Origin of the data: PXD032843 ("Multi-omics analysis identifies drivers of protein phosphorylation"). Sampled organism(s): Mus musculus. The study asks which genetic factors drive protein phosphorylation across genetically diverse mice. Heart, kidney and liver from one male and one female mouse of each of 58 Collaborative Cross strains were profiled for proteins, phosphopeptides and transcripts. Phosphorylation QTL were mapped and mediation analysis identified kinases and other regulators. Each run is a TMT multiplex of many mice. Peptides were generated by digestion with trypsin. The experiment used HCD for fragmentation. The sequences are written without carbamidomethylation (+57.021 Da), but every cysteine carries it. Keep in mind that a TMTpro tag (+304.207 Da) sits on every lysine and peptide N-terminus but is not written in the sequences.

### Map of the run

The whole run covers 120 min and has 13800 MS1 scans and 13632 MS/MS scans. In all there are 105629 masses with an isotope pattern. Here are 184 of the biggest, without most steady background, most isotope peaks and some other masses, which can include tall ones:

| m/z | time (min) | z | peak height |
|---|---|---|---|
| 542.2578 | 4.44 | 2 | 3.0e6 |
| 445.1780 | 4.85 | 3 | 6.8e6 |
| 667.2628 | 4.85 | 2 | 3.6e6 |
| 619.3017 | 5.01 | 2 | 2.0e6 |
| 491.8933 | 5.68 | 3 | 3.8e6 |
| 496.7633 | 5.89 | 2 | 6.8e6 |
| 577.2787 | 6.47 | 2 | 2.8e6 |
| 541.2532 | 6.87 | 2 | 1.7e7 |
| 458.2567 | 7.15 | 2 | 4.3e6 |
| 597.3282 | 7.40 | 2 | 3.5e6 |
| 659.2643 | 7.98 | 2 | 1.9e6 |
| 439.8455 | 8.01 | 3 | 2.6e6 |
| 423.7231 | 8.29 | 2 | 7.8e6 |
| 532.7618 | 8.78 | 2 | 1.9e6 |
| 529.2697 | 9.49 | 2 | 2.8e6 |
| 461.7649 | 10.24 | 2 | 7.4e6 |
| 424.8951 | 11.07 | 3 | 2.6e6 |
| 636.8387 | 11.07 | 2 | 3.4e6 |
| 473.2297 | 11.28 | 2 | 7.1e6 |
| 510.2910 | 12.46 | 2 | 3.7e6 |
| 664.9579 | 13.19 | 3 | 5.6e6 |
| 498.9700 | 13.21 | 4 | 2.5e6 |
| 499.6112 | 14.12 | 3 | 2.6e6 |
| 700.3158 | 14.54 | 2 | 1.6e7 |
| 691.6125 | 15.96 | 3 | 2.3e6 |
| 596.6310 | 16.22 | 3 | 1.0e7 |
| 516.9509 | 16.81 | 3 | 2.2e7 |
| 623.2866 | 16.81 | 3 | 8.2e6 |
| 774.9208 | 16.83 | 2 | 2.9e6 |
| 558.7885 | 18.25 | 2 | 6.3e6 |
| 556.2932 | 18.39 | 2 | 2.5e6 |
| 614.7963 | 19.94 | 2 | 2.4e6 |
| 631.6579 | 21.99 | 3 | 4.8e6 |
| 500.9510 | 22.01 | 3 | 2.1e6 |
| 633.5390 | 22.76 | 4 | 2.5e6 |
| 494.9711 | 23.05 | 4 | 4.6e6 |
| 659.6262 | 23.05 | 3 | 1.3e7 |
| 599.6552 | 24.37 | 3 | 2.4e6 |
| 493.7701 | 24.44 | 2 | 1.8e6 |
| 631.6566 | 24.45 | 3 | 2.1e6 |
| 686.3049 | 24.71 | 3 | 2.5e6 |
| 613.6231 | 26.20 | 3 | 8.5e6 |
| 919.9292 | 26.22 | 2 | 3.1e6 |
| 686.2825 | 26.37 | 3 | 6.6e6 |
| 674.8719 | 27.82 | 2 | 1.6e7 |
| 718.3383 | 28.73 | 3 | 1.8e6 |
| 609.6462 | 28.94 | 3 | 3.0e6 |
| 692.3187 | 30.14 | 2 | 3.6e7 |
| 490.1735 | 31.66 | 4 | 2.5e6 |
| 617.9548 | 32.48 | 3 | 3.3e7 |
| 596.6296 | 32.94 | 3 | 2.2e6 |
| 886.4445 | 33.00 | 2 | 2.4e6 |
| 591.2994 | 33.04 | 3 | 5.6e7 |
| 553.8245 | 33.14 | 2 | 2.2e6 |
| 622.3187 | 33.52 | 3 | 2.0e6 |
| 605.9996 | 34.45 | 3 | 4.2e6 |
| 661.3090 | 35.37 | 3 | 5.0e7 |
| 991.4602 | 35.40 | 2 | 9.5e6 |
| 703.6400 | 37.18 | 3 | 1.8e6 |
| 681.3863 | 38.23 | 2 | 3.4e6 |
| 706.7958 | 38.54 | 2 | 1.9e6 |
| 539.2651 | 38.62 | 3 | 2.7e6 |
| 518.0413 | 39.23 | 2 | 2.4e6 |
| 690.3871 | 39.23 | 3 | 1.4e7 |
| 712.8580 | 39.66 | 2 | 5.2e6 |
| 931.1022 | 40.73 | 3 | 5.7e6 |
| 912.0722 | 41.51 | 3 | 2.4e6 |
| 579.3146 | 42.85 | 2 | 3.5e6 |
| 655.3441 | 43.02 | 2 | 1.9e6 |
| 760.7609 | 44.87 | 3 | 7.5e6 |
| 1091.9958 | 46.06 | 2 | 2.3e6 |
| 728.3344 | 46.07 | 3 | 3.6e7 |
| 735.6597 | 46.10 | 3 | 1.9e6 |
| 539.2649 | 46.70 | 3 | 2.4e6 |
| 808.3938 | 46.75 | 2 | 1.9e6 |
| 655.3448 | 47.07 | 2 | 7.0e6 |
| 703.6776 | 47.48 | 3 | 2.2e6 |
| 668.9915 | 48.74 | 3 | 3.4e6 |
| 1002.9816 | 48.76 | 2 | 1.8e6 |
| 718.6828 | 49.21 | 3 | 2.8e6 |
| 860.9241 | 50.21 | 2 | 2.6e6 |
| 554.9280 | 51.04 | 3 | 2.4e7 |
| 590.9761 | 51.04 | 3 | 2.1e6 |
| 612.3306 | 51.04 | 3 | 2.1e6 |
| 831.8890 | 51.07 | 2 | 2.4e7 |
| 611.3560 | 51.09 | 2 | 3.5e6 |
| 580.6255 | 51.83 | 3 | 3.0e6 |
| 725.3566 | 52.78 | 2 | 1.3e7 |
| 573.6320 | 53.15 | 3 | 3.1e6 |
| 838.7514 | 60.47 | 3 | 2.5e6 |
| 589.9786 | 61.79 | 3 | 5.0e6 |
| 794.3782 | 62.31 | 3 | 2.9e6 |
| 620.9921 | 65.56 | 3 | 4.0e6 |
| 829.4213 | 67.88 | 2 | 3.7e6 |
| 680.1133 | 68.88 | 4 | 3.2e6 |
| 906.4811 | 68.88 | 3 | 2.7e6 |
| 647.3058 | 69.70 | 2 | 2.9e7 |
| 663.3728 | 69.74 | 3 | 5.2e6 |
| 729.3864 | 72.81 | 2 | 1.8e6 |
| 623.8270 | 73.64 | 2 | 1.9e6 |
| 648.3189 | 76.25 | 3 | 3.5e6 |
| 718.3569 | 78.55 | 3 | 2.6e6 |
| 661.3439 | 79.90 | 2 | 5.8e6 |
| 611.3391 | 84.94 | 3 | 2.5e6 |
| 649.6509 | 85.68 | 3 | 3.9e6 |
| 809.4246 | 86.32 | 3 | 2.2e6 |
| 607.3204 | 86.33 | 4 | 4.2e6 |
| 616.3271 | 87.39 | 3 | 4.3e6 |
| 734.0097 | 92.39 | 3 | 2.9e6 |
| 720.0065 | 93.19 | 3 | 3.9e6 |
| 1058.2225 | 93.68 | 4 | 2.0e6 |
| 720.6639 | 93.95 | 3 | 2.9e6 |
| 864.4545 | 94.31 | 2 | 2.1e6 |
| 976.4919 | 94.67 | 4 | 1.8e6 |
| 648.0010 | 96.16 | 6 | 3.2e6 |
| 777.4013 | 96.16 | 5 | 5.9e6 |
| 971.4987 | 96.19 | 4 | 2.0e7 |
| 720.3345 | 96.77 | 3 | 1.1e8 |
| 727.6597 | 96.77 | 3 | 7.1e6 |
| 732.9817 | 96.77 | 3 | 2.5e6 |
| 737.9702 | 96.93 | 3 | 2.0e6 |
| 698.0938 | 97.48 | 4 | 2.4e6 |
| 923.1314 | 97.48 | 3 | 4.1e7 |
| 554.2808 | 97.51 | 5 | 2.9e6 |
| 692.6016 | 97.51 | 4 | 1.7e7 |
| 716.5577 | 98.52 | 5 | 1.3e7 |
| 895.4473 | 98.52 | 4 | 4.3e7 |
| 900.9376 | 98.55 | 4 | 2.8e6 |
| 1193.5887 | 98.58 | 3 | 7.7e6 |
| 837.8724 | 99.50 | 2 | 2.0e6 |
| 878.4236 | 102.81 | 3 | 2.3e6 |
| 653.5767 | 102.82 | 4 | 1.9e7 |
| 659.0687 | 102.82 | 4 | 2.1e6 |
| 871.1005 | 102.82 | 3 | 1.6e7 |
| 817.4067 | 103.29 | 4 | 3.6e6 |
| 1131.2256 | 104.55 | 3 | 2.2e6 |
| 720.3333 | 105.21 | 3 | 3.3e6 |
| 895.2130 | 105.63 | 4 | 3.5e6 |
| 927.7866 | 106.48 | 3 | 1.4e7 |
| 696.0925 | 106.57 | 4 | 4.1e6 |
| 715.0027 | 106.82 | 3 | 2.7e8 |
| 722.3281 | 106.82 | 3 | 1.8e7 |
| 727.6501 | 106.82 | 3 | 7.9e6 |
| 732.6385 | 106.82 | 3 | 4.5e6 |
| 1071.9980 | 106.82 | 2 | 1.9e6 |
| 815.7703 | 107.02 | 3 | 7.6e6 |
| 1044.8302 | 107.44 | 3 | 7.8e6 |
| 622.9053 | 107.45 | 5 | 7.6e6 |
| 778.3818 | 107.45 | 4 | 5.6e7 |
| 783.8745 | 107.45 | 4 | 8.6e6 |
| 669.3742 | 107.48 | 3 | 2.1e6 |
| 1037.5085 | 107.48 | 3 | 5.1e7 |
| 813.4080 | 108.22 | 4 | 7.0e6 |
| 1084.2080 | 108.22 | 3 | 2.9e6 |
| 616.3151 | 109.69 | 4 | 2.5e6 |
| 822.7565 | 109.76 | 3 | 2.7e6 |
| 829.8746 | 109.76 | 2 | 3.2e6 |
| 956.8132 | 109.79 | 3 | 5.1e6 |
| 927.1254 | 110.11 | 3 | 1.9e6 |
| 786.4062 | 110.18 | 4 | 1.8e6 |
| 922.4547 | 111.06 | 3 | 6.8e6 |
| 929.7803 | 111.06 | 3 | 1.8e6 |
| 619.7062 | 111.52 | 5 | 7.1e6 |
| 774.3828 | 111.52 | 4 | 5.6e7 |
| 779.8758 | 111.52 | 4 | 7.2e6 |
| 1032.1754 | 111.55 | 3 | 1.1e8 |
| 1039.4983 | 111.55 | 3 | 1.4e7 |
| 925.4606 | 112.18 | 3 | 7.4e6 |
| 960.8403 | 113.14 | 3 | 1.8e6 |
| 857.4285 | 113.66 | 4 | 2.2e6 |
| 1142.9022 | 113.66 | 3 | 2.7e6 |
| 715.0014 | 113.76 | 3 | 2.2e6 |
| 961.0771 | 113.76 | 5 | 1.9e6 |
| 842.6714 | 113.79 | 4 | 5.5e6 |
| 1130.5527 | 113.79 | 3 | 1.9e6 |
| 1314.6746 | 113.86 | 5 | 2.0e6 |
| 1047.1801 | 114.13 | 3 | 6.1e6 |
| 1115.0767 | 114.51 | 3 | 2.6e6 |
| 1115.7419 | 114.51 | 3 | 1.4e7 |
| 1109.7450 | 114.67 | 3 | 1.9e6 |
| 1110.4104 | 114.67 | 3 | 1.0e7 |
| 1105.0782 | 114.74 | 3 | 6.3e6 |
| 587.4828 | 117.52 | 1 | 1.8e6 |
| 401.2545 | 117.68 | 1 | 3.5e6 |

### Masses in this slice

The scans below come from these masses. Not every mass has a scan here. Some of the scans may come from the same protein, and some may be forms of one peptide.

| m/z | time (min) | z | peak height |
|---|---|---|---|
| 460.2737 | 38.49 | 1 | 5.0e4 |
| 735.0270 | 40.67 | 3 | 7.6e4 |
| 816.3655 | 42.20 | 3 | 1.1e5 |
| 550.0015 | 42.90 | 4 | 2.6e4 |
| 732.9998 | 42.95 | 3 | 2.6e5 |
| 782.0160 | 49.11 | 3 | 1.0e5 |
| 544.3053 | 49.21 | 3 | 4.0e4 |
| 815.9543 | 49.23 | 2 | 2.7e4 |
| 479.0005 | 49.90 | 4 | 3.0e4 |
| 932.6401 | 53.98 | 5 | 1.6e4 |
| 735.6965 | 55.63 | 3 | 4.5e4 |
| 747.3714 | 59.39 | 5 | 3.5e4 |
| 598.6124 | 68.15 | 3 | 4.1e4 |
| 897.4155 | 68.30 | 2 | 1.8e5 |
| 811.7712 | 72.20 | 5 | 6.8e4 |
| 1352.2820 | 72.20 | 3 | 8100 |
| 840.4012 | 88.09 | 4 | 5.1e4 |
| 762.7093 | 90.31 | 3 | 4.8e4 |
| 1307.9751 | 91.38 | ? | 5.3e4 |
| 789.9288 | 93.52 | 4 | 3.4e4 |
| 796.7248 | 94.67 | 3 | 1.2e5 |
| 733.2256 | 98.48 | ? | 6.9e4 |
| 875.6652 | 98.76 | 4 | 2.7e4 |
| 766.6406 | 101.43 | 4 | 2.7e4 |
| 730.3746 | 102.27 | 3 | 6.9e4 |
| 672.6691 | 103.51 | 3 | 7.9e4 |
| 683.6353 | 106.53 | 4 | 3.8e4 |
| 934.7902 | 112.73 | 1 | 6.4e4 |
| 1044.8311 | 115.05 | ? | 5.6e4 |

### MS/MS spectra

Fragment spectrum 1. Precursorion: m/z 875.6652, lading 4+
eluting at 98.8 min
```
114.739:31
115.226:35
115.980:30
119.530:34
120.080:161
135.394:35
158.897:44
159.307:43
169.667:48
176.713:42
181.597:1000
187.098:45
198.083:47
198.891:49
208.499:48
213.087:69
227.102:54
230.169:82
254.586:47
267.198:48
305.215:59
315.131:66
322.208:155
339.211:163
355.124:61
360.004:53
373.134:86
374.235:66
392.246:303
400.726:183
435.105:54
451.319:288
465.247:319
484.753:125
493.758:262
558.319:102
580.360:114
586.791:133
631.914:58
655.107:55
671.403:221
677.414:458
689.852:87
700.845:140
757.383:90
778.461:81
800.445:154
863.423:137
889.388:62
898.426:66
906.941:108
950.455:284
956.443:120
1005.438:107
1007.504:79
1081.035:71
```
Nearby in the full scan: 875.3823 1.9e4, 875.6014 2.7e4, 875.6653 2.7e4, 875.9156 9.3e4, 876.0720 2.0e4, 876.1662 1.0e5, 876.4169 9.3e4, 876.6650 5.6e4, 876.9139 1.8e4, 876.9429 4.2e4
Peak labels: no assignments
ID: none found

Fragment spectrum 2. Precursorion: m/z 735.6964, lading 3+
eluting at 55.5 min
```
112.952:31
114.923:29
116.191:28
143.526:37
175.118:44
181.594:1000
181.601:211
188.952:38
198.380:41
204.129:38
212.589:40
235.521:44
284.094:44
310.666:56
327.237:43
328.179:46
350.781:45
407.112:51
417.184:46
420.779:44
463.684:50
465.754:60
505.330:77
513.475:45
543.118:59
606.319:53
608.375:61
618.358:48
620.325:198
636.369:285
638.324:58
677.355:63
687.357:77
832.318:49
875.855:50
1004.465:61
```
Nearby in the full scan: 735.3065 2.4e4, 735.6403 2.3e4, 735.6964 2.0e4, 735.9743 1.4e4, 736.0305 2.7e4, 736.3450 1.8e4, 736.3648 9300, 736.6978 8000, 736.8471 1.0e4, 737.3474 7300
Peak labels:
175.118  y1+
620.325  y5+
310.666  y5++
505.330  b2+
636.369  b3+
618.358  b3-H2O+
608.375  a3+
ID: LSMPQS[Phospho]AAVNTTPPHNR (weak); LSMPQSAAVNTT[Phospho]PPHNR (very weak)
The site of the modification is ambiguous.

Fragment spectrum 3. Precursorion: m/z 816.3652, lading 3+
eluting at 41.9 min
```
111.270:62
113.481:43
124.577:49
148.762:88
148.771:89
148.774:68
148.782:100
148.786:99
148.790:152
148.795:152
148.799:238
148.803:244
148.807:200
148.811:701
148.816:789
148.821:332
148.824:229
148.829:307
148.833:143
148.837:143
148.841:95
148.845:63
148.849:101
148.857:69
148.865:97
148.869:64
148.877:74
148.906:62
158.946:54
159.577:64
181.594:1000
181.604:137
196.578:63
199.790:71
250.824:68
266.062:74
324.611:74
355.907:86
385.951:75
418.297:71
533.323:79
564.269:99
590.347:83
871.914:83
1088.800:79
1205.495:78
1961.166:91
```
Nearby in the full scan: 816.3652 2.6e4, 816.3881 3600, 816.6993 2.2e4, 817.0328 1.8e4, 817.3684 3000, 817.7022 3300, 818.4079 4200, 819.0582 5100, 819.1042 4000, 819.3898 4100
Peak labels:
564.269  y5+
418.297  b1+
533.323  b2+
590.347  b3+
1205.495  y11-H3PO4+
ID: LDGPTENIS[Phospho]EDEAQSSSQR (very weak); LDGPTENISEDEAQSSS[Phospho]QR (very weak); LDGPTENISEDEAQS[Phospho]SSQR (very weak); LDGPTENISEDEAQSS[Phospho]SQR (very weak)
The site of the modification is ambiguous.

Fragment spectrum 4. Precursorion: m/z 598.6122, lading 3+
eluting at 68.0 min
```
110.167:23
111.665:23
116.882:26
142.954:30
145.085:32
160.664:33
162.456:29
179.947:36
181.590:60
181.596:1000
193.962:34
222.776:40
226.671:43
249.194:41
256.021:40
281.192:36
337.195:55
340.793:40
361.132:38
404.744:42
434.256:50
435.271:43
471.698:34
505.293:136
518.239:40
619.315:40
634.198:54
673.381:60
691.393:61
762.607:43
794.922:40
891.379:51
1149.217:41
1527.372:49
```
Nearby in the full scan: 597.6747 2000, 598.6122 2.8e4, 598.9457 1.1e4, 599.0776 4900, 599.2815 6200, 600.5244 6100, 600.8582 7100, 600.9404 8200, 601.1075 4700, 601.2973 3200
Peak labels:
435.271  y3+
434.256  b1+
505.293  b2+
691.393  b4+
673.381  b4-H2O+
ID: EAVSAAS[Phospho]EDDIFR (moderate); EAVS[Phospho]AASEDDIFR (very weak)
The site of the modification is ambiguous.

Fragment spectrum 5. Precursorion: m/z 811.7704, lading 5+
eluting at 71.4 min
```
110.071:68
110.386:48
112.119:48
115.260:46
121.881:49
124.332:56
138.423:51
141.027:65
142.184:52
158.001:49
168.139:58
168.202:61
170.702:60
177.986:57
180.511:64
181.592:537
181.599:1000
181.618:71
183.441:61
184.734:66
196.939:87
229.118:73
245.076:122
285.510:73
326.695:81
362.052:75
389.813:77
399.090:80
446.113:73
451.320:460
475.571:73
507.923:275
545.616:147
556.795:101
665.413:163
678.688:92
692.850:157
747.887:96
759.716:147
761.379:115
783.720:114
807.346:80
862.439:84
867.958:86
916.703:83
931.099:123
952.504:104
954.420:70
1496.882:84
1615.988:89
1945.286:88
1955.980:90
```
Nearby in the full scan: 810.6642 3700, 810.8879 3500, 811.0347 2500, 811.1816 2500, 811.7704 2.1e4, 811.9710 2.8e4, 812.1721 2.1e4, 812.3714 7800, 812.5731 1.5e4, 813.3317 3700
Peak labels:
451.320  y1+
665.413  y3+
862.439  b6+
556.795  b8++
692.850  b11++
761.379  b12++
507.923  b12+++
545.616  b13+++
952.504  b16++
759.716  b19+++
110.071  Imm-H
ID: CGSGPVHISGQHLVAVEEDAES[Phospho]EDEDEEDVK (strong)

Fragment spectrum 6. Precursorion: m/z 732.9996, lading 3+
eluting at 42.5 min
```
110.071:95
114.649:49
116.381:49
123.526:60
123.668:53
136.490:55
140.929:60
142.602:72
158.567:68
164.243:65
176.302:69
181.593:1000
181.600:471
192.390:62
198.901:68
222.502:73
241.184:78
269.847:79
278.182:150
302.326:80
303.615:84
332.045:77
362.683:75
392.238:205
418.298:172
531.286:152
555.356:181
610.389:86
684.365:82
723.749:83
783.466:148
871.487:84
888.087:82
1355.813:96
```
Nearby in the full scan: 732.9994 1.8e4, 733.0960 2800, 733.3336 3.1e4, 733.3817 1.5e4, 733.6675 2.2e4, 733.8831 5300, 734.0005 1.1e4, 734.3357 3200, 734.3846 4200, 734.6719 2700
Peak labels:
531.286  y5+
418.298  b1+
555.356  b2+
278.182  b2++
783.466  b4+
392.238  b4++
110.071  Imm-H
ID: IHIDPESQDCS[Phospho]PATSR (moderate); IHIDPES[Phospho]QDCSPATSR (very weak)
The site of the modification is ambiguous.

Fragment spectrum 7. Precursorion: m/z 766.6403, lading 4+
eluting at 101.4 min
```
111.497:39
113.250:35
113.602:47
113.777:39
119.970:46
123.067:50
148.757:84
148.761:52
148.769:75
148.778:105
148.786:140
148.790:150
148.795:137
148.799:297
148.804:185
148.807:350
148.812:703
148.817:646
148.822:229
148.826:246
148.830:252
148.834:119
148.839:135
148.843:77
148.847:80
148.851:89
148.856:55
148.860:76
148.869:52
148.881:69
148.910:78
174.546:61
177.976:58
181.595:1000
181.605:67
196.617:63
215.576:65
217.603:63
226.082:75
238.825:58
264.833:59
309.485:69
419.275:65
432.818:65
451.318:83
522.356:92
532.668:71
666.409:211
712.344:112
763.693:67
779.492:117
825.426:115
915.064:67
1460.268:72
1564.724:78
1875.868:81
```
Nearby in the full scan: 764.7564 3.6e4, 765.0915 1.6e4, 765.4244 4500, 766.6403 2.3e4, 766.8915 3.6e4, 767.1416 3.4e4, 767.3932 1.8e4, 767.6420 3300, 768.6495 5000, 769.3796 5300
Peak labels:
451.318  y1+
522.356  y2+
666.409  y4+
779.492  y5+
712.344  b3+
825.426  b4+
ID: DYEIENQNPLAS[Phospho]PTNTLLGSAK (moderate); DYEIENQNPLASPTNT[Phospho]LLGSAK (very weak); DYEIENQNPLASPT[Phospho]NTLLGSAK (very weak)
The site of the modification is ambiguous.

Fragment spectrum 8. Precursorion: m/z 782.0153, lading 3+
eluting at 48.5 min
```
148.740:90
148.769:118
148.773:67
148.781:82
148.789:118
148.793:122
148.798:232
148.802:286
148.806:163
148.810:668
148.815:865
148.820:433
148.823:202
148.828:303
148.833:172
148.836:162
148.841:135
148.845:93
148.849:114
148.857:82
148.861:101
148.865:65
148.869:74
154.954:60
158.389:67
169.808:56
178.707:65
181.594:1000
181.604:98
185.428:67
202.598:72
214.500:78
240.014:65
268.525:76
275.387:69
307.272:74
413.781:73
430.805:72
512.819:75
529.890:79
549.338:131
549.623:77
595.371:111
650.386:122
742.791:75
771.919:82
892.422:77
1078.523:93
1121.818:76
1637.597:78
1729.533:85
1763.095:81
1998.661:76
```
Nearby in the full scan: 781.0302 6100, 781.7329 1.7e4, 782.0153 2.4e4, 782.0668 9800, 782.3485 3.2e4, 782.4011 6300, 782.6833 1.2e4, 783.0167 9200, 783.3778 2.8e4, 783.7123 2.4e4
Peak labels:
595.371  y3+
549.338  b2+
650.386  b3+
1078.523  b7-H3PO4+
ID: MITDT[Phospho]DDEDEAESGK (strong)

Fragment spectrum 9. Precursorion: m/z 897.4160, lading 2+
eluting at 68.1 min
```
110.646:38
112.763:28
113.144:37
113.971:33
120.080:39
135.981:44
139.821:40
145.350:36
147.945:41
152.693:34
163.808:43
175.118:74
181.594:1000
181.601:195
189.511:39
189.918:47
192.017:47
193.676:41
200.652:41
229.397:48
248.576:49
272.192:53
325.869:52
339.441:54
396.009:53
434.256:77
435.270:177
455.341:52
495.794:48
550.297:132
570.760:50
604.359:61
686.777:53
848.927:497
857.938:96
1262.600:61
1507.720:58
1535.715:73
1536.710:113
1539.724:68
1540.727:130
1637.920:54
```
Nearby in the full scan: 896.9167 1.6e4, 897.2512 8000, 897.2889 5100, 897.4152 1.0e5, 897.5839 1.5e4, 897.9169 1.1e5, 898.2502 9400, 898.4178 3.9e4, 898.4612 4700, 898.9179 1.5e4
Peak labels:
175.118  y1+
435.270  y3+
550.297  y4+
434.256  b1+
604.359  b3+
1262.600  y12-H3PO4+
120.080  Imm-F
ID: EAVS[Phospho]AASEDDIFR (weak); EAVSAAS[Phospho]EDDIFR (very weak)
The site of the modification is ambiguous.

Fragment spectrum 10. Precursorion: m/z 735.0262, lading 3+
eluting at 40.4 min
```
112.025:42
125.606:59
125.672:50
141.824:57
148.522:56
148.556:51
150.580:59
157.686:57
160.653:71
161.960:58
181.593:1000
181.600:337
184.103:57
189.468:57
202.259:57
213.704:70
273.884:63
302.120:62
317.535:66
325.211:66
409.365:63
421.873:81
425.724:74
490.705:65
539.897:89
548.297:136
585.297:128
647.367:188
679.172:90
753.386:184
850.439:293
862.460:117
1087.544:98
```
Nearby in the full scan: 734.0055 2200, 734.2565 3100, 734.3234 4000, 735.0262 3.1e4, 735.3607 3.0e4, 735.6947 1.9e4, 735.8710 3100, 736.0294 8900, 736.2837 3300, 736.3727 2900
Peak labels:
585.297  y5+
753.386  y7+
850.439  y8+
425.724  y8++
548.297  b3+
647.367  b4+
862.460  b6+
1087.544  y11-H3PO4+
ID: GEGVSQVGPGT[Phospho]PPAPESPR (strong)

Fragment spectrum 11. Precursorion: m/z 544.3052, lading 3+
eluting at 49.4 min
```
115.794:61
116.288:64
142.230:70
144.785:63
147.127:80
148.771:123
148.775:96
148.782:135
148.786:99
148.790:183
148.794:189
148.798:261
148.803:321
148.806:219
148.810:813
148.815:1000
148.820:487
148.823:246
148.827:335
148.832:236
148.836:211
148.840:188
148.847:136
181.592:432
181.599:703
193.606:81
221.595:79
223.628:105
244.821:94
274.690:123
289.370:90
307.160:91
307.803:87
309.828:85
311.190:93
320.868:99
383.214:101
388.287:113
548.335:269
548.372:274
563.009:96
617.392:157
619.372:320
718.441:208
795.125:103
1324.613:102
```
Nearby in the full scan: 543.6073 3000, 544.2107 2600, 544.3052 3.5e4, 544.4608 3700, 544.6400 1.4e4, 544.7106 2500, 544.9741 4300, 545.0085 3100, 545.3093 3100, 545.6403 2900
Peak labels:
548.372  y2+
274.690  y2++
548.335  b3+
619.372  b4+
718.441  b5+
617.392  y3-H3PO4+
ID: SGVAVPTS[Phospho]PK (strong)

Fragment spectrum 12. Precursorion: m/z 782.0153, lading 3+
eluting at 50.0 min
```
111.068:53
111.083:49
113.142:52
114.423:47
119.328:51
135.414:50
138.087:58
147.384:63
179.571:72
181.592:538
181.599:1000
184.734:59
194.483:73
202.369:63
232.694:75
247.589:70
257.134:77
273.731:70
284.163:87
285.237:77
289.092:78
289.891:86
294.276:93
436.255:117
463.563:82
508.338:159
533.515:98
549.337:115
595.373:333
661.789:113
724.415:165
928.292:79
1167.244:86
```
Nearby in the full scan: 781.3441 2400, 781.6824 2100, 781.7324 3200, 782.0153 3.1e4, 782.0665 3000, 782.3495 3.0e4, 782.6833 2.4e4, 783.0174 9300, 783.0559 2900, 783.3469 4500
Peak labels:
508.338  y2+
595.373  y3+
724.415  y4+
436.255  b1+
549.337  b2+
ID: MIT[Phospho]DTDDEDEAESGK (weak); MITDT[Phospho]DDEDEAESGK (very weak)
The site of the modification is ambiguous.

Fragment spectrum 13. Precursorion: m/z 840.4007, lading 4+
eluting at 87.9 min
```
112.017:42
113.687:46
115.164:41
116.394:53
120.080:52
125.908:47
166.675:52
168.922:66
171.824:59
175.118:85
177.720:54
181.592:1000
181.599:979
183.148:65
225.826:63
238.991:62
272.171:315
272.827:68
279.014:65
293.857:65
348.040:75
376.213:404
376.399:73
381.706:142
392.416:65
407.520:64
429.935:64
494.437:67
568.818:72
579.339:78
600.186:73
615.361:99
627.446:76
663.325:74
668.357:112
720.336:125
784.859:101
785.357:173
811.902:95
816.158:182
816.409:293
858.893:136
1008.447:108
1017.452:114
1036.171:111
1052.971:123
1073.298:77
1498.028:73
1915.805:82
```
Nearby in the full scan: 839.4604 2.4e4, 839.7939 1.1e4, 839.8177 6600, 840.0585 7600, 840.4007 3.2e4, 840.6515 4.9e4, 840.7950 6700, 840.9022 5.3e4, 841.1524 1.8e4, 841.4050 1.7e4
Peak labels:
175.118  y1+
272.171  y2+
376.213  y6++
381.706  b4++
720.336  b10++
784.859  b11++
579.339  y10-H3PO4++
1008.447  b15-NH3++
120.080  Imm-F
785.357  b11++ 13C
ID: GREDVSNFDDEFTSEAPILT[Phospho]PPREPR (strong)

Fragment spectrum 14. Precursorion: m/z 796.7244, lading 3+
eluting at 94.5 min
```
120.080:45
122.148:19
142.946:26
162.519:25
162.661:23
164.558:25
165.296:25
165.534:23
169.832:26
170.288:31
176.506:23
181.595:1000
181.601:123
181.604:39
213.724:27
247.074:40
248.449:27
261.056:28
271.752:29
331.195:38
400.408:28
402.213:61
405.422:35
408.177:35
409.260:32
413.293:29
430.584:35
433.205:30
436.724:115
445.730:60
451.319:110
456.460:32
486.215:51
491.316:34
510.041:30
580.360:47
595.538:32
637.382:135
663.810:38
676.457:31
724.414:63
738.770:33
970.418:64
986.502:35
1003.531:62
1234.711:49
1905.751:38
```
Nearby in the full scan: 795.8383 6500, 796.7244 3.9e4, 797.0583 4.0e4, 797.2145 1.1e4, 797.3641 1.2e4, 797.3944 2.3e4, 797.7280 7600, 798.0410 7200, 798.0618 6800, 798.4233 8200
Peak labels:
451.319  y1+
580.360  y2+
637.382  y3+
724.414  y4+
986.502  y6+
491.316  b2+
970.418  b6-H2O+
1003.531  b7-H3PO4+
120.080  Imm-F
ID: SVS[Phospho]ENSLVAMDFSGEK (strong)

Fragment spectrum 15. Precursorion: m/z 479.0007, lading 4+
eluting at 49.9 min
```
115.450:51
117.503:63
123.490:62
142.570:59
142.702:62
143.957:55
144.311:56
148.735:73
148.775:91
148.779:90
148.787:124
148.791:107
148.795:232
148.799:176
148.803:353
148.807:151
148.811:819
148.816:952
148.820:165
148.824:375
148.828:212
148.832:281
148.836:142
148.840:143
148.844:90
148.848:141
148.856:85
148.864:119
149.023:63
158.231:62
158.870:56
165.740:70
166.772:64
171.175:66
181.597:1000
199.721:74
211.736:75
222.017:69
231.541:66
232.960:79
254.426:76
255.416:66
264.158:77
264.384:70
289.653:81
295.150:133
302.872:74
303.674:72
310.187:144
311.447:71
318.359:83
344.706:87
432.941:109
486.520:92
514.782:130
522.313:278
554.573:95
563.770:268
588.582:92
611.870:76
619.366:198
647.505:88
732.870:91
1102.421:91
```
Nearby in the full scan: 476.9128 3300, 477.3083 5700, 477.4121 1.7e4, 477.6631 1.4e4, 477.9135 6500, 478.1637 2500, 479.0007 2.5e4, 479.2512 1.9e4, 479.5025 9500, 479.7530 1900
Peak labels:
522.313  y4+
619.366  y5+
310.187  y5++
563.770  b7++
295.150  y2-NH3+
344.706  b4-H3PO4++
514.782  b7-H3PO4++
ID: RGST[Phospho]PWGPAPPLHR (moderate); RGS[Phospho]TPWGPAPPLHR (very weak)
The site of the modification is ambiguous.

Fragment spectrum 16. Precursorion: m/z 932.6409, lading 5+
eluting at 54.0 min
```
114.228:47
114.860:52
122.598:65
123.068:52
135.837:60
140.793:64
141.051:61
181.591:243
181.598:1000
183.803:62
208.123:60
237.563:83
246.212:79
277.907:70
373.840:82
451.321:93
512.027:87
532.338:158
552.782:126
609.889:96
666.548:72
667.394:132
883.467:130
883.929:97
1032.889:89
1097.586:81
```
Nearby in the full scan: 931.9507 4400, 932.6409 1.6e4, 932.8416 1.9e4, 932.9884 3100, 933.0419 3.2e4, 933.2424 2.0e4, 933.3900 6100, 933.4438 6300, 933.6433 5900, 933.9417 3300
Peak labels:
451.321  y1+
667.394  y3+
883.467  y5+
1097.586  y7+
532.338  b2+
ID: NIQQDNSEAGTQPQVQTDGQQTSQS[Phospho]PPSPELTSEESK (very weak); NIQQDNSEAGTQPQVQTDGQQTSQSPPS[Phospho]PELTSEESK (very weak); NIQQDNSEAGTQPQVQTDGQQTS[Phospho]QSPPSPELTSEESK (very weak)
The site of the modification is ambiguous.

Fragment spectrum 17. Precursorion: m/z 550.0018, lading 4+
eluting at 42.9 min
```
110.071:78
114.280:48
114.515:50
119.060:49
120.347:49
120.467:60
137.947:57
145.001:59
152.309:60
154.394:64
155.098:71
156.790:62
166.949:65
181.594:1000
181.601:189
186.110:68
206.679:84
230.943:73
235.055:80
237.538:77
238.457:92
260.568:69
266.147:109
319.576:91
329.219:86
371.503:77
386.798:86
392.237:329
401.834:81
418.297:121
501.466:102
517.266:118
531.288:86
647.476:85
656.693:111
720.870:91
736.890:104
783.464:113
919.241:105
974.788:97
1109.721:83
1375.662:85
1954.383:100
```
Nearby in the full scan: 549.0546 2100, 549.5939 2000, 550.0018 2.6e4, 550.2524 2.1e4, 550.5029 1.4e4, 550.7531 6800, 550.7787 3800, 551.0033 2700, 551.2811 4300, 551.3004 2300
Peak labels:
531.288  y5+
266.147  y5++
418.297  b1+
783.464  b4+
392.237  b4++
110.071  Imm-H
ID: IHIDPESQDCS[Phospho]PATSR (weak); IHIDPES[Phospho]QDCSPATSR (very weak)
The site of the modification is ambiguous.

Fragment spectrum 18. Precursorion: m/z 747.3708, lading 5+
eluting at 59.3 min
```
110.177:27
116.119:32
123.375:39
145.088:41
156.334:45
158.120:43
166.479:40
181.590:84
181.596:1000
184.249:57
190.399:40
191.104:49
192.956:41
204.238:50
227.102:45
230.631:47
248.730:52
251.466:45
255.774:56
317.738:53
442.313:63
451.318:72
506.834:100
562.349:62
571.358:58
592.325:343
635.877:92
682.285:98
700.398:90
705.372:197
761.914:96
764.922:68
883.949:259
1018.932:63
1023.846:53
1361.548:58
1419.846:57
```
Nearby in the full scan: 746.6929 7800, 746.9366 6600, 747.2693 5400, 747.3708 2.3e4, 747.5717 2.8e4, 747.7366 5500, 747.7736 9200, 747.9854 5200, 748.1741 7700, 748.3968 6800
Peak labels:
451.318  y1+
442.313  y2++
506.834  y3++
571.358  y4++
635.877  y5++
700.398  y6++
764.922  y7++
592.325  b5++
705.372  b7++
761.914  b8++
883.949  b10++
562.349  y4-H2O++
227.102  int. PE
ID: ESDDKPEIEDVGS[Phospho]DEEEEEKK (very strong)

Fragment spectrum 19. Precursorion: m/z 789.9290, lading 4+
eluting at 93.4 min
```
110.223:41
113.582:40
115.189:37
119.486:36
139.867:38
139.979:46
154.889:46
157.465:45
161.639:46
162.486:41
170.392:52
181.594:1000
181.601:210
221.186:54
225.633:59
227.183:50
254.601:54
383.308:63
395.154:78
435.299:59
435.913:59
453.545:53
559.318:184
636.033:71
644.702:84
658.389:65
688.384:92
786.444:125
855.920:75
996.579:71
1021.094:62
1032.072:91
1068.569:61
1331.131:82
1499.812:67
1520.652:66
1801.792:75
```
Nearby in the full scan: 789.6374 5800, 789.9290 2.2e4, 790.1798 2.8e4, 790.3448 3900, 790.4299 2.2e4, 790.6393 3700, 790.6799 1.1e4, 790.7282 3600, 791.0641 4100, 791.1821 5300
Peak labels:
559.318  y5+
658.389  y6+
786.444  y7+
996.579  y9+
1032.072  b13-H3PO4++
ID: KLS[Phospho]RPQAFEEATNPLQVPSLSR (weak); KLSRPQAFEEAT[Phospho]NPLQVPSLSR (very weak)
The site of the modification is ambiguous.

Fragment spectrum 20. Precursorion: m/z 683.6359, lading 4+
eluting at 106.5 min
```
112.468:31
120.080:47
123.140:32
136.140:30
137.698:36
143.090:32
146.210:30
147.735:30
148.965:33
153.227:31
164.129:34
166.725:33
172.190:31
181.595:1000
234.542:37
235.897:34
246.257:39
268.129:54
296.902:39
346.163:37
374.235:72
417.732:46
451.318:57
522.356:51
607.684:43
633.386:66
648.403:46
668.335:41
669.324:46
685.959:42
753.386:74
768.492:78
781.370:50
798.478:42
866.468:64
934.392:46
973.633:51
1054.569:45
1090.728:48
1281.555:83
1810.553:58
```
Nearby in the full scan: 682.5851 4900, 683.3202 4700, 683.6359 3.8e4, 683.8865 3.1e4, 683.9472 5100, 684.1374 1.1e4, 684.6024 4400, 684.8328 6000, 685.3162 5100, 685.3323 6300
Peak labels:
451.318  y1+
522.356  y2+
973.633  y6+
648.403  y10++
753.386  b4+
866.468  b5+
633.386  y3-NH3+
768.492  b5-H3PO4+
ID: S[Phospho]PALLPSTVEGPPGAPLLQAK (strong)

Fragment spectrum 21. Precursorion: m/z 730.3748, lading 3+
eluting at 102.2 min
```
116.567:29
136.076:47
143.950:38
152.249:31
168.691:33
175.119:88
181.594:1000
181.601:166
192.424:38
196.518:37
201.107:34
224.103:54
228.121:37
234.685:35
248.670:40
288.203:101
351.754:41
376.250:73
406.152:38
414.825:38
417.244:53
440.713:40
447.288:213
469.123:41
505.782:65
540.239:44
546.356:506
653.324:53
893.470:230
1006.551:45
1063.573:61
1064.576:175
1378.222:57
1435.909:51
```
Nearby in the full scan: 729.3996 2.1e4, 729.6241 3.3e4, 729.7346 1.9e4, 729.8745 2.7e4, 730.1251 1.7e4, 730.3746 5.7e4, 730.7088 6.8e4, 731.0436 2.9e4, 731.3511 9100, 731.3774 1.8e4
Peak labels:
175.119  y1+
288.203  y2+
417.244  y3+
893.470  y7+
1006.551  y8+
1063.573  y9+
376.250  b1+
447.288  b2+
546.356  b3+
136.076  Imm-Y
ID: AAVPS[Phospho]GASTGIYEALELR (weak); AAVPSGAS[Phospho]TGIYEALELR (weak); AAVPSGAST[Phospho]GIYEALELR (very weak)
The site of the modification is ambiguous.

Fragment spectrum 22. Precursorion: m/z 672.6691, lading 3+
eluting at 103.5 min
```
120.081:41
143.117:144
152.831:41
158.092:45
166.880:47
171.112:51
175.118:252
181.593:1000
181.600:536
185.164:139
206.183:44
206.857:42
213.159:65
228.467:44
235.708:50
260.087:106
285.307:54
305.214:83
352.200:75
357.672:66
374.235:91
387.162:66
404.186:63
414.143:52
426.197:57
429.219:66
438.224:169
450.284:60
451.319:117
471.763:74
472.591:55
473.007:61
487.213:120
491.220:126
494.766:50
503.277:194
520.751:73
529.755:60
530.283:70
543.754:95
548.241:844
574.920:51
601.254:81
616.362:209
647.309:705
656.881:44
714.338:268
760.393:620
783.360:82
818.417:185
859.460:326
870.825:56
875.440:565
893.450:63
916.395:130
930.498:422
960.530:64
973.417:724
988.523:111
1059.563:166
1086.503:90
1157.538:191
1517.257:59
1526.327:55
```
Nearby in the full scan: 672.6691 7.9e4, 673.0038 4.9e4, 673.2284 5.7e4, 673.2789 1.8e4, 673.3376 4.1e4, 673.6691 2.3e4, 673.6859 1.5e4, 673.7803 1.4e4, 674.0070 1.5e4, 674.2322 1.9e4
Peak labels:
175.118  y1+
404.186  y3+
491.220  y4+
548.241  y5+
647.309  y6+
760.393  y7+
859.460  y8+
930.498  y9+
601.254  b2+
714.338  b3+
916.395  b5+
973.417  b6+
1086.503  b7+
1157.538  b8+
158.092  y1-NH3+
387.162  y3-NH3+
503.277  b2-H3PO4+
616.362  b3-H3PO4+
783.360  b4-H2O+
818.417  b5-H3PO4+
875.440  b6-H3PO4+
988.523  b7-H3PO4+
1059.563  b8-H3PO4+
143.117  int. GI-CO
171.112  int. GI
185.164  int. VL-CO
213.159  int. VL
260.087  int. SDG
305.214  tag ion
ID: S[Phospho]ELSDGIAVLVGSNDR (very strong)

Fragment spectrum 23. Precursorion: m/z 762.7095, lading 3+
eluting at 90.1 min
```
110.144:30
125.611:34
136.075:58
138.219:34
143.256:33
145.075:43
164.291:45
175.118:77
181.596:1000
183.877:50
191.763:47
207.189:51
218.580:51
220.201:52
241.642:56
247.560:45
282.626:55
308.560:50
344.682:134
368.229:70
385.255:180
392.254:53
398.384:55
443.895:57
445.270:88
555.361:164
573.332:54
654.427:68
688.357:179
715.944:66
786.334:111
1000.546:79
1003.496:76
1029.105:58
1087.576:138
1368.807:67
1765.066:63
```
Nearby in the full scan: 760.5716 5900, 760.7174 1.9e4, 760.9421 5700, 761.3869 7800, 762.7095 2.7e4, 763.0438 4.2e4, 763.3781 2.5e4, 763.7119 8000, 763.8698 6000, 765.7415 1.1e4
Peak labels:
175.118  y1+
385.255  y3+
555.361  y5+
654.427  y6+
786.334  b4+
368.229  y3-NH3+
445.270  b2-H3PO4+
573.332  b3-H3PO4+
688.357  b4-H3PO4+
1003.496  b7-H3PO4+
ID: S[Phospho]AQDLSDVSTDEVGIPLR (strong)

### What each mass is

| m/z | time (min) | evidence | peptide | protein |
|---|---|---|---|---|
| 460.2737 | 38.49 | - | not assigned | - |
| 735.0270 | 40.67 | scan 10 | GEGVSQVGPGT[Phospho]PPAPESPR | Tnks1bp1 |
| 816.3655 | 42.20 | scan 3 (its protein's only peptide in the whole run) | LDGPTENIS[Phospho]EDEAQSSSQR (only a guess) | Larp1b, if the peptide is right (rests on one peptide) |
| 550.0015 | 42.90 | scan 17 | IHIDPESQDCS[Phospho]PATSR (uncertain) | Pdlim4, if the peptide is right |
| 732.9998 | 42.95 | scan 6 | IHIDPESQDCS[Phospho]PATSR (site uncertain) | Pdlim4 |
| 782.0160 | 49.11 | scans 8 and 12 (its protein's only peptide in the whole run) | MITDT[Phospho]DDEDEAESGK | Fhod3 (rests on one peptide) |
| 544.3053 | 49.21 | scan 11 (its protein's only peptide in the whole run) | SGVAVPTS[Phospho]PK | Pdcd4 (rests on one peptide) |
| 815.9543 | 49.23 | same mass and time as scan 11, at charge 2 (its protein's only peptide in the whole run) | SGVAVPTS[Phospho]PK | Pdcd4 (rests on one peptide) |
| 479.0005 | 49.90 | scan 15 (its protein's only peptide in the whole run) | RGST[Phospho]PWGPAPPLHR (site uncertain) | Rrad (rests on one peptide) |
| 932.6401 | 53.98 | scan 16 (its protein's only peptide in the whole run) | NIQQDNSEAGTQPQVQTDGQQTSQS[Phospho]PPSPELTSEESK (only a guess) | Hsph1, if the peptide is right (rests on one peptide) |
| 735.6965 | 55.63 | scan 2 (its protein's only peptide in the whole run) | LSMPQS[Phospho]AAVNTTPPHNR (site uncertain) | Ralgapb (rests on one peptide) |
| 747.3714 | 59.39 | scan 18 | ESDDKPEIEDVGS[Phospho]DEEEEEKK | Hsp90aa1 |
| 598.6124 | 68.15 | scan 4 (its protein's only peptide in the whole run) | EAVSAAS[Phospho]EDDIFR (site uncertain) | Cacna1c (rests on one peptide) |
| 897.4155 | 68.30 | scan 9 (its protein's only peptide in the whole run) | EAVS[Phospho]AASEDDIFR (site uncertain) | Cacna1c (rests on one peptide) |
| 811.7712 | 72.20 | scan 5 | CGSGPVHISGQHLVAVEEDAES[Phospho]EDEDEEDVK | Npm1 |
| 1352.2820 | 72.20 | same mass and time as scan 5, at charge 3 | CGSGPVHISGQHLVAVEEDAES[Phospho]EDEDEEDVK | Npm1 |
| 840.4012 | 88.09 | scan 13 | GREDVSNFDDEFTSEAPILT[Phospho]PPREPR | Pkn2 |
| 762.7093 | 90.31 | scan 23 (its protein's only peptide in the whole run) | S[Phospho]AQDLSDVSTDEVGIPLR | Sorbs1 (rests on one peptide) |
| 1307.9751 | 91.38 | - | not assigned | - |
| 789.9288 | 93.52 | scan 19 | KLS[Phospho]RPQAFEEATNPLQVPSLSR (only a guess) | a variant or close relative of Mast2, if the peptide is right |
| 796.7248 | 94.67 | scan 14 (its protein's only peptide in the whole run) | SVS[Phospho]ENSLVAMDFSGEK | Grb14 (rests on one peptide) |
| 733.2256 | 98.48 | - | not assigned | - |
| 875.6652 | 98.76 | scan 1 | not assigned | - |
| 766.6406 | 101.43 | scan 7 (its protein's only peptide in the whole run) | DYEIENQNPLAS[Phospho]PTNTLLGSAK (site uncertain) | Nufip2 (rests on one peptide) |
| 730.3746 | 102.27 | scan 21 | AAVPS[Phospho]GASTGIYEALELR (site uncertain) | Eno3 (or a close relative) |
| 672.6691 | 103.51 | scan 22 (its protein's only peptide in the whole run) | S[Phospho]ELSDGIAVLVGSNDR | Trim55 (rests on one peptide) |
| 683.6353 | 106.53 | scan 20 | S[Phospho]PALLPSTVEGPPGAPLLQAK | Tnks1bp1 |
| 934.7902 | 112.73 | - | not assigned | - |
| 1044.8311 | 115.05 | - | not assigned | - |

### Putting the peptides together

- Scans 10 and 20: 2 peptides of 182 kDa tankyrase-1-binding protein (Tnks1bp1, P58871). These scans cover residues 523-541 and 568-588 of its 1720 residues.